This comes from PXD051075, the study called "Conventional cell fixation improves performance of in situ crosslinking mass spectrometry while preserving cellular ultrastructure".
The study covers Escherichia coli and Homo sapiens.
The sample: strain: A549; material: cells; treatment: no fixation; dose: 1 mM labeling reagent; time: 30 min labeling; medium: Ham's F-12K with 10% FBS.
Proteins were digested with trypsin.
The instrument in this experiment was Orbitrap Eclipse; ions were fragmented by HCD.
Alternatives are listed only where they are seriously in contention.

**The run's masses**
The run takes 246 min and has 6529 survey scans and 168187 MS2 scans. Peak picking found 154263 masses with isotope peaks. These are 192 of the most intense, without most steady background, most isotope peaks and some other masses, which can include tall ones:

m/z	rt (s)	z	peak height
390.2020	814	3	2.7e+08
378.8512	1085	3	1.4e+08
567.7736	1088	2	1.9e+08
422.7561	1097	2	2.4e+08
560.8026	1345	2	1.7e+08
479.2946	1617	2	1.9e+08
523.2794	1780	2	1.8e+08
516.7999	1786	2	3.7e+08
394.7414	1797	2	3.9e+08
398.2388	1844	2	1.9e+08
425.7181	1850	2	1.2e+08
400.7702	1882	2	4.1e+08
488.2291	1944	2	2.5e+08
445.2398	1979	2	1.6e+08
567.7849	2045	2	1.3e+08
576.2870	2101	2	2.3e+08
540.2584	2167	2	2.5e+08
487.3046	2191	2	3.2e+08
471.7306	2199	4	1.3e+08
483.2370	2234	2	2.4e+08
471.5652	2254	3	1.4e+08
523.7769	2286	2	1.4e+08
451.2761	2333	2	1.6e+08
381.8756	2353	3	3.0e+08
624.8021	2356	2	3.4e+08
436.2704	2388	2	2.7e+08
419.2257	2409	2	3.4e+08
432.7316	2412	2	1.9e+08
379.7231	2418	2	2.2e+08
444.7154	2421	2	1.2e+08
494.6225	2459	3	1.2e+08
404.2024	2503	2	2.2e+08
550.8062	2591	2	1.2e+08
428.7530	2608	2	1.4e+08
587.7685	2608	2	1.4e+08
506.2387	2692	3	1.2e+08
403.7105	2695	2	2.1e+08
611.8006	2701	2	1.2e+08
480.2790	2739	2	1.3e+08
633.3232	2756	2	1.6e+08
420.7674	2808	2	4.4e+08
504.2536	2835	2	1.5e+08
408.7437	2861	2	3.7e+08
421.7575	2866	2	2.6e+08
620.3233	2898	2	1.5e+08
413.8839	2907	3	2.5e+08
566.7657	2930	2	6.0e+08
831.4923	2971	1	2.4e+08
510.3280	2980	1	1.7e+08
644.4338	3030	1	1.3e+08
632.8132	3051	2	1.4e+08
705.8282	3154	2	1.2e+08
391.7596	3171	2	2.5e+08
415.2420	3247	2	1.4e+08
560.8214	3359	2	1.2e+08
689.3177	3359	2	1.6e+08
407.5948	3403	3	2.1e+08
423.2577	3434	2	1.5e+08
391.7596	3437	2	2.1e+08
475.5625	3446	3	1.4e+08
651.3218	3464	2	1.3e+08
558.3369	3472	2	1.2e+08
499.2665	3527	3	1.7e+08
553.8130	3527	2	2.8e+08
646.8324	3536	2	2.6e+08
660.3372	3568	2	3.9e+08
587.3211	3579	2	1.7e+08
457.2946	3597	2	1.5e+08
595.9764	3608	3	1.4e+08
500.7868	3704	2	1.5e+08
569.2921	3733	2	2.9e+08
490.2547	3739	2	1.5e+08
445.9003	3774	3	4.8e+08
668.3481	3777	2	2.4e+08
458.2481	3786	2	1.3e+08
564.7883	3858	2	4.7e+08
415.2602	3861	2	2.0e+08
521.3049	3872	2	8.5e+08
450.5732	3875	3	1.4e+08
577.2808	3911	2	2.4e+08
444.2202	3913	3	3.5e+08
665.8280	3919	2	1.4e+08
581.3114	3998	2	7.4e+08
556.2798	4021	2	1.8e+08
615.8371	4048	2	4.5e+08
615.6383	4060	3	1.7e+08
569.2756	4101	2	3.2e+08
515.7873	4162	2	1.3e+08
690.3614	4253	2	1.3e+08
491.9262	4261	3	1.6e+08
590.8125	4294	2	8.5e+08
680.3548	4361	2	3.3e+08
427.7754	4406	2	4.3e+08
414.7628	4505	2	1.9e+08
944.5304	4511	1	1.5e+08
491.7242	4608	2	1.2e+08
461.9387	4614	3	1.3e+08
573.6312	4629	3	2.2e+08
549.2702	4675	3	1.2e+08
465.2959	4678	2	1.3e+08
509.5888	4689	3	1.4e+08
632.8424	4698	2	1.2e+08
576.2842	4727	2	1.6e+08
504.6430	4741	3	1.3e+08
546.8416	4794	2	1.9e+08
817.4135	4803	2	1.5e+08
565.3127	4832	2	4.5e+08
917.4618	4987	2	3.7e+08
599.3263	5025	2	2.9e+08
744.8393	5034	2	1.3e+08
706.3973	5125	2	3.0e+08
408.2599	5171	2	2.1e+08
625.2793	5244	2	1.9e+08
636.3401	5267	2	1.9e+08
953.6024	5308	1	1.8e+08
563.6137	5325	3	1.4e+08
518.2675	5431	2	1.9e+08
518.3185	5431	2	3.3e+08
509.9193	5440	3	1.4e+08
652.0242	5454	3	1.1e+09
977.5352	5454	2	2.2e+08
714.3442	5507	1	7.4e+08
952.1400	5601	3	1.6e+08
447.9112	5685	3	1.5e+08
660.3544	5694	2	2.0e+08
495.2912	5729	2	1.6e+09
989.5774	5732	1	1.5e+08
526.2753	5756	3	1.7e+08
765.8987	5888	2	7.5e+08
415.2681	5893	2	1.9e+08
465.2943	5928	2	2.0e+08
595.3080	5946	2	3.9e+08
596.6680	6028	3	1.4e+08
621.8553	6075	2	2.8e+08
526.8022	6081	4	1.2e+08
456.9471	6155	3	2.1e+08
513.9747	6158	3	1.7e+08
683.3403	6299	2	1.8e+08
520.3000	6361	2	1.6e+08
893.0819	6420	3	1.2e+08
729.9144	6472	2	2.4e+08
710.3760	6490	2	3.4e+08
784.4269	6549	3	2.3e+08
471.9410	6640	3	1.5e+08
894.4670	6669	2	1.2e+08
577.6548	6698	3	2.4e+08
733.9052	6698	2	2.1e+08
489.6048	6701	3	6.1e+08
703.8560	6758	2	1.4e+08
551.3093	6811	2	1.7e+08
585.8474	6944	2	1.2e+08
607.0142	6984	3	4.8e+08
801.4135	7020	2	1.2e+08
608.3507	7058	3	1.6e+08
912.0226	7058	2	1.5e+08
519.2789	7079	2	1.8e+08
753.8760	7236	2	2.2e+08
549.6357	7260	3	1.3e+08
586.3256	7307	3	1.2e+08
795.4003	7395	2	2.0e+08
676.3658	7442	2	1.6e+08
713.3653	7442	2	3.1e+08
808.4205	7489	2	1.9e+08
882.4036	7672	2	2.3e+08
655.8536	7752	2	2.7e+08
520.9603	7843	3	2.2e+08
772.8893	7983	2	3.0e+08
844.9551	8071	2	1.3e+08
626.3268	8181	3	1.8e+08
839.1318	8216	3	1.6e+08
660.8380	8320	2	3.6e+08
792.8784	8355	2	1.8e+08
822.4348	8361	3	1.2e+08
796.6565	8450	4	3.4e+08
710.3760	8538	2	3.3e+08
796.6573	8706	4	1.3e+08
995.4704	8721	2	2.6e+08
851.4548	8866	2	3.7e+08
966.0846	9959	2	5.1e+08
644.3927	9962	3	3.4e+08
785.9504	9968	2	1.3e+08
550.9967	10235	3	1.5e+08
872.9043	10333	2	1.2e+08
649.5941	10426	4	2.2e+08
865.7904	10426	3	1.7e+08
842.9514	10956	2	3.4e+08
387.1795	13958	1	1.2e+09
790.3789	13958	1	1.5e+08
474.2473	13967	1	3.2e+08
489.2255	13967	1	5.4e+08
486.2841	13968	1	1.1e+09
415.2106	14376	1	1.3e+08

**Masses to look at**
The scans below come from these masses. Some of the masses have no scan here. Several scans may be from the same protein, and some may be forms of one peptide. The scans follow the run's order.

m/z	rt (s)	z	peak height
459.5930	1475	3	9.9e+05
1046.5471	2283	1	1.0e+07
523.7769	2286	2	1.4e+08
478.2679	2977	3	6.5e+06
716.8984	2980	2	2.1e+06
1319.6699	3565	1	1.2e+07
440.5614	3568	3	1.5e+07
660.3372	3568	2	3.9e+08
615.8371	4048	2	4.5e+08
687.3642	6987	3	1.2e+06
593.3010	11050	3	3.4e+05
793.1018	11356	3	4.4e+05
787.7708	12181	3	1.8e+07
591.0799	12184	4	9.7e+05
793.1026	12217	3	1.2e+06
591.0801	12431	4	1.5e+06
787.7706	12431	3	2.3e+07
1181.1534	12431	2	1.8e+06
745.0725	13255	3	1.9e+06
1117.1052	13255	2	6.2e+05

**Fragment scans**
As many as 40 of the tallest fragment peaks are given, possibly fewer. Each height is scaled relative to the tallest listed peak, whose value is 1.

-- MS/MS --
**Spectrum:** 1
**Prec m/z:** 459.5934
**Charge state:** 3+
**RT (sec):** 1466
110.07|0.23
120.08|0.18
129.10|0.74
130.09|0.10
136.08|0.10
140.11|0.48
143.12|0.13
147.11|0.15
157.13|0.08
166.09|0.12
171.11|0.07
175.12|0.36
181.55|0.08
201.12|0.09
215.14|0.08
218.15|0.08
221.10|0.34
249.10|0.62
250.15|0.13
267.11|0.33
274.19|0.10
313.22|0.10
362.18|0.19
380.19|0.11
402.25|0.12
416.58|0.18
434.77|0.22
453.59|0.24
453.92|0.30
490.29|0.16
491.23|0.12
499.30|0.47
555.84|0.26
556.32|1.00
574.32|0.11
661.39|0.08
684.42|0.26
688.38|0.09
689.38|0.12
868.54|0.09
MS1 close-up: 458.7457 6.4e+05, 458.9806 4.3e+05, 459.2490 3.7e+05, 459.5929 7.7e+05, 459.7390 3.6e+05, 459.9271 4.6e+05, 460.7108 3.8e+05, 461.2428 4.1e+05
Peak labels:
- immonium H, 110.07
- y(1), 175.12
- b(2)-H2O, 249.10
- y(4)++, 250.15
- b(2), 267.11
- y(2), 274.19
- int(K[+56.0262]K), 313.22
- b(3)-H2O, 362.18
- b(3), 380.19
- y(3), 402.25
- y(10)+++, 416.58
- y(7)++, 434.77
- p-H2O+++, 453.59
- p-H2O+++ iso1, 453.92
- y(8)-H2O++, 490.29
- b(4)-H2O, 491.23
- y(4), 499.30
- y(9)++, 555.84
- y(5), 556.32
- y(6), 684.42
- y(7), 868.54
Putative peptide: EHLEK[+56.0262]KGPQVR, fairly high, 85%
Protein: Keratin, type I cytoskeletal 18 (KRT18, P05783) (or a close relative)

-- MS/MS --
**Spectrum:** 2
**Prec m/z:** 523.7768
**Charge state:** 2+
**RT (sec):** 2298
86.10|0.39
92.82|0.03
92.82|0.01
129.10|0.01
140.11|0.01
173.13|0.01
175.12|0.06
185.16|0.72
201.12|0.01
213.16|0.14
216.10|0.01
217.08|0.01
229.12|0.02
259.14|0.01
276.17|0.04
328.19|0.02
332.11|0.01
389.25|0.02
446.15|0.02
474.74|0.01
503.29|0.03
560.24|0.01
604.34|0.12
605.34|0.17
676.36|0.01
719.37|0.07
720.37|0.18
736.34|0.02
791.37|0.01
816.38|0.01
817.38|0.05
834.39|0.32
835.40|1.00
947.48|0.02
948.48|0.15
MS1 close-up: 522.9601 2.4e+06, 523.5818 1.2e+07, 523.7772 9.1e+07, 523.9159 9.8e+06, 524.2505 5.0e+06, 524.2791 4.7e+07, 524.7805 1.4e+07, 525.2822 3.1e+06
Peak labels:
- immonium L/I, 86.10
- y(1), 175.12
- a(2), 185.16
- int(ID-CO), 201.12
- b(2), 213.16
- int(TN), 216.10
- int(DT), 217.08
- int(ID), 229.12
- y(2)-NH3, 259.14
- y(2), 276.17
- b(3), 328.19
- int(DDT), 332.11
- y(3), 389.25
- int(DDTN), 446.15
- y(4), 503.29
- y(5), 604.34
- y(6), 719.37
- y(7)-H2O, 816.38
- y(7), 834.39
- y(8), 947.48
Putative peptide: VIDDTNITR, high, 99%
Protein: Keratin, type I cytoskeletal 18 (KRT18, P05783) (or a close relative)

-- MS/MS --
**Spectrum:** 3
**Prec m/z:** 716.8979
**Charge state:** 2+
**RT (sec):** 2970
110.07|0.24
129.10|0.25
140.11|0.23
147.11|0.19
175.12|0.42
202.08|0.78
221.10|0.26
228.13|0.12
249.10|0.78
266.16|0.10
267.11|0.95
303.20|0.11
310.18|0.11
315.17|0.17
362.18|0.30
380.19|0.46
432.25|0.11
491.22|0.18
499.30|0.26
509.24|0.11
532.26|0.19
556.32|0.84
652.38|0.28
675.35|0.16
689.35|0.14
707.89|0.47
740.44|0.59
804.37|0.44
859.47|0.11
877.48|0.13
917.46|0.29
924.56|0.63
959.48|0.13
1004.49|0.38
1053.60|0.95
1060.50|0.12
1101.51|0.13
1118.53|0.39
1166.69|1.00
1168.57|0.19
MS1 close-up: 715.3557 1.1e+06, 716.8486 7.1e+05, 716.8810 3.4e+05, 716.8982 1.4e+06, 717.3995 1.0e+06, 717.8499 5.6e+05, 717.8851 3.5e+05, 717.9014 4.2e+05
Against scan 1, the neutral mass is about 56.02 Da heavier. The peaks in common include scan 1's b(2), b(3), y(1), y(4) and y(5). Shifted by that mass: that scan's y(6) to 740.44, y(7) to 924.56.
Peak labels:
- immonium H, 110.07
- y(1), 175.12
- int(QV), 228.13
- b(2)-H2O, 249.10
- b(2), 267.11
- b(3)-H2O, 362.18
- b(3), 380.19
- b(4)-H2O, 491.22
- y(4), 499.30
- b(4), 509.24
- y(5), 556.32
- y(10)++, 652.38
- b(5)-H2O, 675.35
- p-H2O++, 707.89
- y(6), 740.44
- b(6)-H2O, 859.47
- b(6), 877.48
- y(7), 924.56
- y(8), 1053.60
- y(9), 1166.69
Putative peptide: EHLEK[+56.0262]K[+56.0262]GPQVR, fairly high, 90%
Protein: Keratin, type I cytoskeletal 18 (KRT18, P05783) (or a close relative)

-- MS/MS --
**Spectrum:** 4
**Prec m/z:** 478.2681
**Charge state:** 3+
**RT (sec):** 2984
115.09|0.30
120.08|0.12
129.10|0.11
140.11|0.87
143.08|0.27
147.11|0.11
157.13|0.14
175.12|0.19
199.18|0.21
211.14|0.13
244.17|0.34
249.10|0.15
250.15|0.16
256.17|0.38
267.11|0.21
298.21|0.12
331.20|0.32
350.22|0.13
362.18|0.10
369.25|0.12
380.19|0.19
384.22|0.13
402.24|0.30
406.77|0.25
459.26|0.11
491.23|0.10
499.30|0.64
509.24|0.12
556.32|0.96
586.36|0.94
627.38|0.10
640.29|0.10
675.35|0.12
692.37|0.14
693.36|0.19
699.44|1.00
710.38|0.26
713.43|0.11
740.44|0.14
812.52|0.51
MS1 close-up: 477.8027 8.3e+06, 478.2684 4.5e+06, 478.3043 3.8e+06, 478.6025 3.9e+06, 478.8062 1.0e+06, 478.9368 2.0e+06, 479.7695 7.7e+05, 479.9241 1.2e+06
The same neutral mass as scan 3, in a different charge state and at about the same time. Shared peaks include scan 3's b(2), b(3), b(4), y(1), y(4), y(5) and y(6).
Peak labels:
- y(1), 175.12
- b(2)-H2O, 249.10
- y(4)++, 250.15
- b(2), 267.11
- b(3)-H2O, 362.18
- b(3), 380.19
- b(4)-H2O, 491.23
- y(4), 499.30
- b(4), 509.24
- y(5), 556.32
- b(5)-H2O, 675.35
- b(5), 693.36
- y(6), 740.44
Putative peptide: EHLEK[+56.0262]K[+56.0262]GPQVR, fairly high, 90%
Protein: Keratin, type I cytoskeletal 18 (KRT18, P05783) (or a close relative)

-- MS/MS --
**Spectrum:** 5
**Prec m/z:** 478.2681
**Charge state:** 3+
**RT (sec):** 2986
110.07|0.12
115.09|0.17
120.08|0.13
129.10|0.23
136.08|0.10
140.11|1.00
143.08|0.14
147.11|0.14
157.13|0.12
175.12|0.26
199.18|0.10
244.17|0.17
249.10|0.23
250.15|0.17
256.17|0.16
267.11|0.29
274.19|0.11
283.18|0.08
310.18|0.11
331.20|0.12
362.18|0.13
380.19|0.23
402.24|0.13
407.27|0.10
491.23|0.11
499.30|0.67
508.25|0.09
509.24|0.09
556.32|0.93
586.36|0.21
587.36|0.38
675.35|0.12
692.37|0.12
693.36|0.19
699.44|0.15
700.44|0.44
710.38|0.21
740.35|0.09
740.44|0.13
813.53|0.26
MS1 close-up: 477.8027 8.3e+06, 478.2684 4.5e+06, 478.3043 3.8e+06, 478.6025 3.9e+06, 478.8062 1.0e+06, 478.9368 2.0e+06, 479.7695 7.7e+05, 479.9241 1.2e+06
The same precursor as scan 4 and at about the same time. The peaks in common include that scan's b(2), b(3), b(4), y(1), y(4), y(4)++, y(5) and y(6).
Peak labels:
- immonium H, 110.07
- y(1), 175.12
- b(2)-H2O, 249.10
- y(4)++, 250.15
- b(2), 267.11
- y(2), 274.19
- b(3)-H2O, 362.18
- b(3), 380.19
- y(3), 402.24
- b(4)-H2O, 491.23
- y(4), 499.30
- b(4), 509.24
- y(5), 556.32
- b(5)-H2O, 675.35
- y(6), 740.44
Putative peptide: EHLEK[+56.0262]K[+56.0262]GPQVR, fairly high, 90%
Protein: Keratin, type I cytoskeletal 18 (KRT18, P05783) (or a close relative)

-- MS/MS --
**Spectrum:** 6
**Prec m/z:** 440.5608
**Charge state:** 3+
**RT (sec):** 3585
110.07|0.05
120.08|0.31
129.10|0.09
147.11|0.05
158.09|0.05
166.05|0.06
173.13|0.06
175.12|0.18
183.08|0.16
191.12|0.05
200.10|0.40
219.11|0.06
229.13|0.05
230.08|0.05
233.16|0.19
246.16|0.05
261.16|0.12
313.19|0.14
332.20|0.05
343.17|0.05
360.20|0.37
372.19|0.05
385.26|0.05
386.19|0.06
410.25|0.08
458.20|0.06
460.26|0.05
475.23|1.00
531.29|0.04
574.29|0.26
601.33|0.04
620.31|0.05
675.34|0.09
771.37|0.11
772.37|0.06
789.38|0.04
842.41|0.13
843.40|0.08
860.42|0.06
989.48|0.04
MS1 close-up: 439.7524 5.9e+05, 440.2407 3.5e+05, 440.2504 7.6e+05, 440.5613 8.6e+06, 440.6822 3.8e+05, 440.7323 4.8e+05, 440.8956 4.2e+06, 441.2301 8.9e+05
Peak labels:
- immonium F, 120.08
- y(1)-NH3, 158.09
- y(1), 175.12
- b(2)-NH3, 183.08
- int(FA-CO), 191.12
- b(2), 200.10
- int(FA), 219.11
- y(2)-NH3, 229.13
- int(DN), 230.08
- int(IF-CO), 233.16
- y(2), 246.16
- int(IF), 261.16
- b(3), 313.19
- int(IFA), 332.20
- y(3)-NH3, 343.17
- y(3), 360.20
- y(7)-H2O++, 386.19
- y(4)-NH3, 458.20
- b(4), 460.26
- y(4), 475.23
- b(5), 531.29
- y(5), 574.29
- y(6), 675.34
- y(7)-H2O, 771.37
- y(7), 789.38
- y(8)-H2O, 842.41
- y(8)-NH3, 843.40
- y(8), 860.42
- y(9)-H2O, 989.48
Putative peptide: AQIFANTVDNAR, high, 99%
Protein: Keratin, type I cytoskeletal 18 (KRT18, P05783) (or a close relative)

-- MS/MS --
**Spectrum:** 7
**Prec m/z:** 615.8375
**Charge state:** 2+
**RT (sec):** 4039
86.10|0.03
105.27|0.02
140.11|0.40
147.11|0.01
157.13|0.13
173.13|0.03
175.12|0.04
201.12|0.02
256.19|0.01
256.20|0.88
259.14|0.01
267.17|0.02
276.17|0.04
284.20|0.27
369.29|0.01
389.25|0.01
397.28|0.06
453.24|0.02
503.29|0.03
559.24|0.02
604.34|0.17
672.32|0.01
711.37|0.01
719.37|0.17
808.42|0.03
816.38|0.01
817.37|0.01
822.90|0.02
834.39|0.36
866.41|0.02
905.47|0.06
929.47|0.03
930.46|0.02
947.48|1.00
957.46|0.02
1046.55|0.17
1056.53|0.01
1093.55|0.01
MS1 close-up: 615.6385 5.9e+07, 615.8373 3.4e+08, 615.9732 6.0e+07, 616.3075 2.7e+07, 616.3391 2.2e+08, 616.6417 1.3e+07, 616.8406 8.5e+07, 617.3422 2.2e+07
Against scan 2, this peptide measures about 184.12 Da heavier. The peaks in common include scan 2's y(1), y(2), y(3), y(4), y(5), y(6), y(7) and y(8). Shifted by that mass: scan 2's b(2) to 397.28 (b(3) here).
Peak labels:
- immonium L/I, 86.10
- a(1), 157.13
- y(1), 175.12
- a(2), 256.20
- y(2)-NH3, 259.14
- b(2)-NH3, 267.17
- y(2), 276.17
- b(2), 284.20
- a(3), 369.29
- y(3), 389.25
- b(3), 397.28
- y(4), 503.29
- y(5), 604.34
- y(6), 719.37
- y(7)-H2O, 816.38
- y(7)-NH3, 817.37
- y(7), 834.39
- y(8)-H2O, 929.47
- y(8)-NH3, 930.46
- y(8), 947.48
- y(9), 1046.55
Putative peptide: K[+56.0262]VIDDTNITR, medium, 80%; alternatively [+56.0262]-KVIDDTNITR, very low, 10%
Positional isomers that this scan does not fully resolve.
Protein: Keratin, type I cytoskeletal 18 (KRT18, P05783) (or a close relative)

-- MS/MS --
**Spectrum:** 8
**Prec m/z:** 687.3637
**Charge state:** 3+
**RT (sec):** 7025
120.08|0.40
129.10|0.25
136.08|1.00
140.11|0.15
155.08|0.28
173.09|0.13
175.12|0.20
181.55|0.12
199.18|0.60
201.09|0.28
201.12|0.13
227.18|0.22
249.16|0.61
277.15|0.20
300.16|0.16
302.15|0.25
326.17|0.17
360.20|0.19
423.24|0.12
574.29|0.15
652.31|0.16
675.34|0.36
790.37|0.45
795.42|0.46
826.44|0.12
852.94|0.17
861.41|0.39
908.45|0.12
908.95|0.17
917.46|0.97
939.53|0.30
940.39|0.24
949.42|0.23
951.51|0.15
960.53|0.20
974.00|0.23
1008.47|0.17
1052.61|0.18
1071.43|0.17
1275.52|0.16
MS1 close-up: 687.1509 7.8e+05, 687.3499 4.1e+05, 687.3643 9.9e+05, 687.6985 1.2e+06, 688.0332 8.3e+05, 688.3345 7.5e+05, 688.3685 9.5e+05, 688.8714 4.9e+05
Against scan 6, this peptide measures about 740.41 Da heavier. The peaks in common include that scan's y(1), y(3), y(5) and y(6).
Peak labels:
- immonium F, 120.08
- y(1), 175.12
- a(2), 199.18
- int(TV), 201.12
- b(2), 227.18
- y(3), 360.20
- y(5), 574.29
- y(6), 675.34
- y(7), 790.37
- y(14)++, 795.42
- y(15)++, 852.94
- y(8), 861.41
- y(16)-H2O++, 908.45
- y(16)-NH3++, 908.95
- y(16)++, 917.46
- b(8), 939.53
- y(17)++, 974.00
- y(9), 1008.47
- b(9), 1052.61
Putative peptide: IIEDLRAQIFAN[+0.9840]TVDNAR, high, 99%
Protein: Keratin, type I cytoskeletal 18 (KRT18, P05783) (or a close relative)

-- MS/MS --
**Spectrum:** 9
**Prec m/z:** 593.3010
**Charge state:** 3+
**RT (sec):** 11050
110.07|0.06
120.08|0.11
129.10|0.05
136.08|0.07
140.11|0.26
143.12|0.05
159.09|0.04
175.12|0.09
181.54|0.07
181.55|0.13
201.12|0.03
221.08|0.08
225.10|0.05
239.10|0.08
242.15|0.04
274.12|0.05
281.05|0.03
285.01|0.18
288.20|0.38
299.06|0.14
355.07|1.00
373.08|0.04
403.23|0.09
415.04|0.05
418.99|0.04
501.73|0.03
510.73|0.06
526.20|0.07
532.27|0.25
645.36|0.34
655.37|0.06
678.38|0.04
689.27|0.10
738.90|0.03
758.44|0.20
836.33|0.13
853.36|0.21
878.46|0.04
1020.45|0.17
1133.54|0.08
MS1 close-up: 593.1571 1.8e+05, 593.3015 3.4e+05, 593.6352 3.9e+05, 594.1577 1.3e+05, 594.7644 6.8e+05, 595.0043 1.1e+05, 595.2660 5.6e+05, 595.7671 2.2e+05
Peak labels:
- immonium H, 110.07
- immonium F, 120.08
- immonium Y, 136.08
- immonium W, 159.09
- y(1), 175.12
- int(SH), 225.10
- a(2), 274.12
- y(2), 288.20
- y(3), 403.23
- b(7)-H2O++, 501.73
- b(7)++, 510.73
- b(4), 526.20
- y(4), 532.27
- y(5), 645.36
- b(5), 689.27
- y(11)++, 738.90
- y(6), 758.44
- b(6), 836.33
- b(7), 1020.45
- b(8), 1133.54
Putative peptide: DWSHYFK[+56.0262]IIEDLR, fairly high, 90%
Protein: Keratin, type I cytoskeletal 18 (KRT18, P05783) (or a close relative)

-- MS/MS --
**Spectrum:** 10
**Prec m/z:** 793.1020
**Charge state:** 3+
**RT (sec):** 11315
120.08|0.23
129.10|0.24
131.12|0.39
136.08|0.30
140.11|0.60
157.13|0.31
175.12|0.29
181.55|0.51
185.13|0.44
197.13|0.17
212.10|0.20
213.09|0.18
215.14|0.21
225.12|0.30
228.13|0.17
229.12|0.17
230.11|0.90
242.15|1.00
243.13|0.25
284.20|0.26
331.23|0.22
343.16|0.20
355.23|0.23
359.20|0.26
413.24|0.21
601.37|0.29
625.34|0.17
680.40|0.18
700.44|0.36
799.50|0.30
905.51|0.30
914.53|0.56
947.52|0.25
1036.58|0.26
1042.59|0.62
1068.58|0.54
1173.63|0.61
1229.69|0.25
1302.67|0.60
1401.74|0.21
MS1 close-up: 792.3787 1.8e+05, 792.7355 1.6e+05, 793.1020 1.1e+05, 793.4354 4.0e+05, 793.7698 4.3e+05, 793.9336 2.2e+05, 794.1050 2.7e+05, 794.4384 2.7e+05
Peak labels:
- immonium F, 120.08
- y(1)-H2O, 129.10
- b(2)-NH3, 225.12
- b(2), 242.15
- y(2), 331.23
- b(3), 355.23
- y(4), 625.34
- y(15)++, 947.52
- y(17)-CH4SO++, 1036.58
- y(17)++, 1068.58
Putative peptide: LQLETEIEALKEELLFM[+15.9949]K[+56.0262]K, low, 40%
Protein: Keratin, type I cytoskeletal 18 (KRT18, P05783) (or a close relative), if the peptide is right

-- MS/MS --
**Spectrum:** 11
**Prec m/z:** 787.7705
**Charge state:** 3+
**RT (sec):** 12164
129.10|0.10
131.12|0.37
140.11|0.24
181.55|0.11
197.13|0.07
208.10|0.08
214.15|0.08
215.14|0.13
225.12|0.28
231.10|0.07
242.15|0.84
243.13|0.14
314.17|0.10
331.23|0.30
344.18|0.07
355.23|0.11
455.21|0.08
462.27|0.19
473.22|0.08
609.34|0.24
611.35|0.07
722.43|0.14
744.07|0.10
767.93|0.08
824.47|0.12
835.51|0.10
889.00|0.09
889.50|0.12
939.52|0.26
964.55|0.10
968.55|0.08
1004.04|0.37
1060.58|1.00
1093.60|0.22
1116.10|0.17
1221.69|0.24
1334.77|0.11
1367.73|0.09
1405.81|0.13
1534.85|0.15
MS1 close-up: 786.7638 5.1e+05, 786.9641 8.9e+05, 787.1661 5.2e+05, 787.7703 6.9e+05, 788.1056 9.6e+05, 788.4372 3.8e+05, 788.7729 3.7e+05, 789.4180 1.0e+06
Peak labels:
- y(1)-H2O, 129.10
- a(2), 214.15
- int(LE-CO), 215.14
- b(2)-NH3, 225.12
- int(ET), 231.10
- b(2), 242.15
- int(LE), 243.13
- int(IEA), 314.17
- y(2), 331.23
- int(LET), 344.18
- b(3), 355.23
- y(3), 462.27
- int(LETE), 473.22
- y(4), 609.34
- y(9)++, 611.35
- y(5), 722.43
- y(12)++, 767.93
- y(13)++, 824.47
- y(6), 835.51
- y(14)++, 889.00
- y(14)++ iso1, 889.50
- y(15)++, 939.52
- y(7), 964.55
- y(16)++, 1004.04
- y(17)++, 1060.58
- y(8), 1093.60
- y(18)-NH3++, 1116.10
- y(9), 1221.69
- y(10), 1334.77
- y(11), 1405.81
- y(12), 1534.85
Putative peptide: LQLETEIEALKEELLFMK[+56.0262]K, fairly high, 90%
Protein: Keratin, type I cytoskeletal 18 (KRT18, P05783) (or a close relative)

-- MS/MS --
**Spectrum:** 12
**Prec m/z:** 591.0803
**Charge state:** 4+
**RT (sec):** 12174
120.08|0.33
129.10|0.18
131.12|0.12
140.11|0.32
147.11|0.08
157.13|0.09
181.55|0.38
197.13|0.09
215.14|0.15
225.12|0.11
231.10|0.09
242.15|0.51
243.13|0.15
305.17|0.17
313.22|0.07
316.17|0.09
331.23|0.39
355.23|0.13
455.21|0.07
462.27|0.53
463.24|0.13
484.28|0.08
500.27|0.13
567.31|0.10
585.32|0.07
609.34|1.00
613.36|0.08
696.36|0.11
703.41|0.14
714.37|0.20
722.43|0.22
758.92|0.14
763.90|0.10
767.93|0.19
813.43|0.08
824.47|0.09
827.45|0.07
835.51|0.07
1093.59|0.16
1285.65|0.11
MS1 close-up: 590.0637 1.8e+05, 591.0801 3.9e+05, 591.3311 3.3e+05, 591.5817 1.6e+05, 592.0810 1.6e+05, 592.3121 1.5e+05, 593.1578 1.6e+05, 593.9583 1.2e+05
The same neutral mass as scan 11, at another charge and at about the same time. Shared peaks include that scan's y(2), y(3), y(4), y(5), y(6), y(8), y(12)++ and y(13)++.
Peak labels:
- immonium F, 120.08
- y(1)-H2O, 129.10
- y(1), 147.11
- int(LE-CO), 215.14
- b(2)-NH3, 225.12
- int(ET), 231.10
- b(2), 242.15
- int(LE), 243.13
- y(4)++, 305.17
- y(2)-H2O, 313.22
- int(MK[+56.0262]), 316.17
- y(2), 331.23
- b(3), 355.23
- y(3), 462.27
- int(FMK[+56.0262]), 463.24
- b(4), 484.28
- int(LKEE), 500.27
- b(5)-H2O, 567.31
- b(5), 585.32
- y(4), 609.34
- b(6)-H2O, 696.36
- y(11)++, 703.41
- b(6), 714.37
- y(5), 722.43
- y(12)-H2O++, 758.92
- b(13)++, 763.90
- y(12)++, 767.93
- y(13)++, 824.47
- b(7), 827.45
- y(6), 835.51
- y(8), 1093.59
Putative peptide: LQLETEIEALKEELLFMK[+56.0262]K, fairly high, 90%
Protein: Keratin, type I cytoskeletal 18 (KRT18, P05783) (or a close relative)

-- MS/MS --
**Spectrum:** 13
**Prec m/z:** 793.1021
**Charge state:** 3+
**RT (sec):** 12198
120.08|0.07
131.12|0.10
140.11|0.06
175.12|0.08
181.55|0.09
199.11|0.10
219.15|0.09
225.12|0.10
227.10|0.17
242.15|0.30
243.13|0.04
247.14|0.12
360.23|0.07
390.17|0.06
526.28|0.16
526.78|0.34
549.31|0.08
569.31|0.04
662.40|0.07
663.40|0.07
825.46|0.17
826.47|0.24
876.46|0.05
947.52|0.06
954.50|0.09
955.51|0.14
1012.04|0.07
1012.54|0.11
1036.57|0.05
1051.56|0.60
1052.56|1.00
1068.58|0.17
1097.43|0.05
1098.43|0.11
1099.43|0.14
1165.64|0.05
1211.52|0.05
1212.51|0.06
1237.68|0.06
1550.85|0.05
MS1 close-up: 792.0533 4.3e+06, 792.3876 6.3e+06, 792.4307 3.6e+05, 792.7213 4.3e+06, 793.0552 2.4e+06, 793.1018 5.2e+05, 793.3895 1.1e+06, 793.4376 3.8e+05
Peak labels:
- immonium F, 120.08
- b(2)-NH3, 225.12
- b(2), 242.15
- y(4), 569.31
- y(15)++, 947.52
- y(16)++, 1012.04
- y(16)++ iso1, 1012.54
- y(17)++, 1068.58
- y(9), 1237.68
- y(12), 1550.85
Putative peptide: LQLETEIEALK[+56.0262]EELLFM[+15.9949]KK, very low, 30%
Protein: Keratin, type I cytoskeletal 18 (KRT18, P05783) (or a close relative), if the peptide is right

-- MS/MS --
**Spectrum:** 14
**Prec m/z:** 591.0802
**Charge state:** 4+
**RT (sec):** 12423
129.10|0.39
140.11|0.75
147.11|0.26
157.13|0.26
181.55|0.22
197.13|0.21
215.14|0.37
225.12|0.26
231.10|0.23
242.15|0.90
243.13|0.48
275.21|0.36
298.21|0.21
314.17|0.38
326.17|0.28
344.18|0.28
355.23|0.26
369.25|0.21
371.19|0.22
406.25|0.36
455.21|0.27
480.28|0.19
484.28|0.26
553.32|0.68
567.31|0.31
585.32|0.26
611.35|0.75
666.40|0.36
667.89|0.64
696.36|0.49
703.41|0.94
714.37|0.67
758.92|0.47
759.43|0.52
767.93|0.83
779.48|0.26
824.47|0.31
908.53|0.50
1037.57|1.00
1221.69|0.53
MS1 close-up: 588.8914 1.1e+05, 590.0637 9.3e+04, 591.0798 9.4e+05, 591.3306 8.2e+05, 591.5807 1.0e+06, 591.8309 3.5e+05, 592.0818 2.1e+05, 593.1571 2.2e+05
Same precursor as scan 12, but 4 min later. A modification may sit on another residue here, which would move the fragments between the two sites. The peaks in common include that scan's b(3), b(4), b(5), b(6), y(1), y(11)++, y(12)++ and y(13)++.
Peak labels:
- y(1)-H2O, 129.10
- y(1), 147.11
- int(LE-CO), 215.14
- b(2)-NH3, 225.12
- int(ET), 231.10
- b(2), 242.15
- int(LE), 243.13
- y(2), 275.21
- int(LK[+56.0262]), 298.21
- int(K[+56.0262]E), 314.17
- int(LET-H2O), 326.17
- int(LET), 344.18
- b(3), 355.23
- int(ALK[+56.0262]), 369.25
- int(QLE), 371.19
- y(3), 406.25
- b(4), 484.28
- y(4), 553.32
- b(5)-H2O, 567.31
- b(5), 585.32
- y(9)++, 611.35
- y(5), 666.40
- y(10)++, 667.89
- b(6)-H2O, 696.36
- y(11)++, 703.41
- b(6), 714.37
- y(12)-H2O++, 758.92
- y(12)-H2O++ iso1, 759.43
- y(12)++, 767.93
- y(6), 779.48
- y(13)++, 824.47
- y(7), 908.53
- y(8), 1037.57
- y(9), 1221.69
Putative peptide: LQLETEIEALK[+56.0262]EELLFMKK, fairly high, 90%
Protein: Keratin, type I cytoskeletal 18 (KRT18, P05783) (or a close relative)

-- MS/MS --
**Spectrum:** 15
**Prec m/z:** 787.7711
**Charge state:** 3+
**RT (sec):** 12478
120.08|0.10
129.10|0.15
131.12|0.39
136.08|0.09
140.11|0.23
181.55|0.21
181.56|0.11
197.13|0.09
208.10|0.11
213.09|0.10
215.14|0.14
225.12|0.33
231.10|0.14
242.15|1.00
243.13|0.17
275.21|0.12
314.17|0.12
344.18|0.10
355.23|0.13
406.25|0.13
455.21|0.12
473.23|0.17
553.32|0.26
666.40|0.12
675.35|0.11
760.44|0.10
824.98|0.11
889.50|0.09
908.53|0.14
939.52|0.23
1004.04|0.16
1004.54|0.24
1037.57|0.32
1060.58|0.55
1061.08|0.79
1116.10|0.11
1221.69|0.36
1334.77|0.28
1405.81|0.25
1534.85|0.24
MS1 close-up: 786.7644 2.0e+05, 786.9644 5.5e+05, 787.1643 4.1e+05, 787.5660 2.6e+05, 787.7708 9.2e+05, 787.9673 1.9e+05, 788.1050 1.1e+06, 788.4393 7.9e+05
Same neutral mass as scan 14, in a different charge state. The peaks in common include scan 14's b(3), y(2), y(3), y(4), y(5), y(7), y(8) and y(9).
Peak labels:
- immonium F, 120.08
- y(1)-H2O, 129.10
- int(ET-H2O), 213.09
- int(LE-CO), 215.14
- b(2)-NH3, 225.12
- int(ET), 231.10
- b(2), 242.15
- int(LE), 243.13
- y(2), 275.21
- int(K[+56.0262]E), 314.17
- int(LET), 344.18
- b(3), 355.23
- y(3), 406.25
- int(LETE), 473.23
- y(4), 553.32
- y(5), 666.40
- y(7), 908.53
- y(15)++, 939.52
- y(16)++, 1004.04
- y(16)++ iso1, 1004.54
- y(8), 1037.57
- y(17)++, 1060.58
- y(17)++ iso1, 1061.08
- y(18)-NH3++, 1116.10
- y(9), 1221.69
- y(10), 1334.77
- y(11), 1405.81
- y(12), 1534.85
Putative peptide: LQLETEIEALK[+56.0262]EELLFMKK, fairly high, 90%
Protein: Keratin, type I cytoskeletal 18 (KRT18, P05783) (or a close relative)

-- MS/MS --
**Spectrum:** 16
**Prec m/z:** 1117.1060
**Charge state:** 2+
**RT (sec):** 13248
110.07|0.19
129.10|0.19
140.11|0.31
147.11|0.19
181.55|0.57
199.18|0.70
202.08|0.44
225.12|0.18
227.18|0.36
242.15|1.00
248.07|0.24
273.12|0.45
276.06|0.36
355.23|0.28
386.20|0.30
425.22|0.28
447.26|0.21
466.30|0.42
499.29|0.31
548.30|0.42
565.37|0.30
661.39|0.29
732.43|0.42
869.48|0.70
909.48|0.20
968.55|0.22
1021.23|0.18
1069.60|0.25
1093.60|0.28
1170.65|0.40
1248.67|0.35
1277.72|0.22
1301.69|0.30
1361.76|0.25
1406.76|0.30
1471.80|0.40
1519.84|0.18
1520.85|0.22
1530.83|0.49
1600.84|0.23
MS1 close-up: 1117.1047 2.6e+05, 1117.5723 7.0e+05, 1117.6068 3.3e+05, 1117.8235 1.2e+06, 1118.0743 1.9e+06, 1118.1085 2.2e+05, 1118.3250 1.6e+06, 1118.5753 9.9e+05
Compared with scan 11, this peptide measures about 128.09 Da lighter. The peaks in common include that scan's b(2) and b(3). Moved by the same mass: that scan's y(9) to 1093.60 (y(8) here), y(11) to 1277.72 (y(10) here), y(12) to 1406.76 (y(11) here).
Peak labels:
- y(1)-H2O, 129.10
- y(1), 147.11
- b(2)-NH3, 225.12
- b(2), 242.15
- b(3), 355.23
- y(3), 425.22
- y(7), 909.48
- y(8), 1093.60
- y(10), 1277.72
- y(11), 1406.76
- y(12), 1519.84
- y(12) iso1, 1520.85
Putative peptide: LQLETEIEALK[+56.0262]EELLFMK, fairly high, 90%
Protein: Keratin, type I cytoskeletal 18 (KRT18, P05783) (or a close relative)

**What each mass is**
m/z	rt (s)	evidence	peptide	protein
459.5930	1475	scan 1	EHLEK[+56.0262]KGPQVR	KRT18 (or a close relative)
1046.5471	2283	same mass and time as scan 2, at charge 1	VIDDTNITR	KRT18 (or a close relative)
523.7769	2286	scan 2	VIDDTNITR	KRT18 (or a close relative)
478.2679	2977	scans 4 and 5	EHLEK[+56.0262]K[+56.0262]GPQVR	KRT18 (or a close relative)
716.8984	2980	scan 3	EHLEK[+56.0262]K[+56.0262]GPQVR	KRT18 (or a close relative)
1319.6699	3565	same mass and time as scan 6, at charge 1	AQIFANTVDNAR	KRT18 (or a close relative)
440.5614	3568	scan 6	AQIFANTVDNAR	KRT18 (or a close relative)
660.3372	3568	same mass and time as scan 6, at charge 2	AQIFANTVDNAR	KRT18 (or a close relative)
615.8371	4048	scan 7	K[+56.0262]VIDDTNITR (site uncertain)	KRT18 (or a close relative)
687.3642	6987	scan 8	IIEDLRAQIFAN[+0.9840]TVDNAR	KRT18 (or a close relative)
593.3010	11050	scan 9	DWSHYFK[+56.0262]IIEDLR	KRT18 (or a close relative)
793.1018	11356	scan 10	LQLETEIEALKEELLFM[+15.9949]K[+56.0262]K (only a guess)	KRT18 (or a close relative), if the peptide is right
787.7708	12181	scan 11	LQLETEIEALKEELLFMK[+56.0262]K	KRT18 (or a close relative)
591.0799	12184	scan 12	LQLETEIEALKEELLFMK[+56.0262]K	KRT18 (or a close relative)
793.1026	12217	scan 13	LQLETEIEALK[+56.0262]EELLFM[+15.9949]KK (only a guess)	KRT18 (or a close relative), if the peptide is right
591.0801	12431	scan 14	LQLETEIEALK[+56.0262]EELLFMKK	KRT18 (or a close relative)
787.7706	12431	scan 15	LQLETEIEALK[+56.0262]EELLFMKK	KRT18 (or a close relative)
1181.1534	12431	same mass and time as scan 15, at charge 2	LQLETEIEALK[+56.0262]EELLFMKK	KRT18 (or a close relative)
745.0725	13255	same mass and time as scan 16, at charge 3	LQLETEIEALK[+56.0262]EELLFMK	KRT18 (or a close relative)
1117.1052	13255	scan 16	LQLETEIEALK[+56.0262]EELLFMK	KRT18 (or a close relative)

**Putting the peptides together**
- Scans 1, 2, 3, 4, 5, 6, 7, 8, 9, 11, 12, 14, 15 and 16: 8 peptides of Keratin, type I cytoskeletal 18 (KRT18, P05783). These scans cover residues 114-149 and 187-215 of its 430 residues. Scans 10 and 13 may belong here too.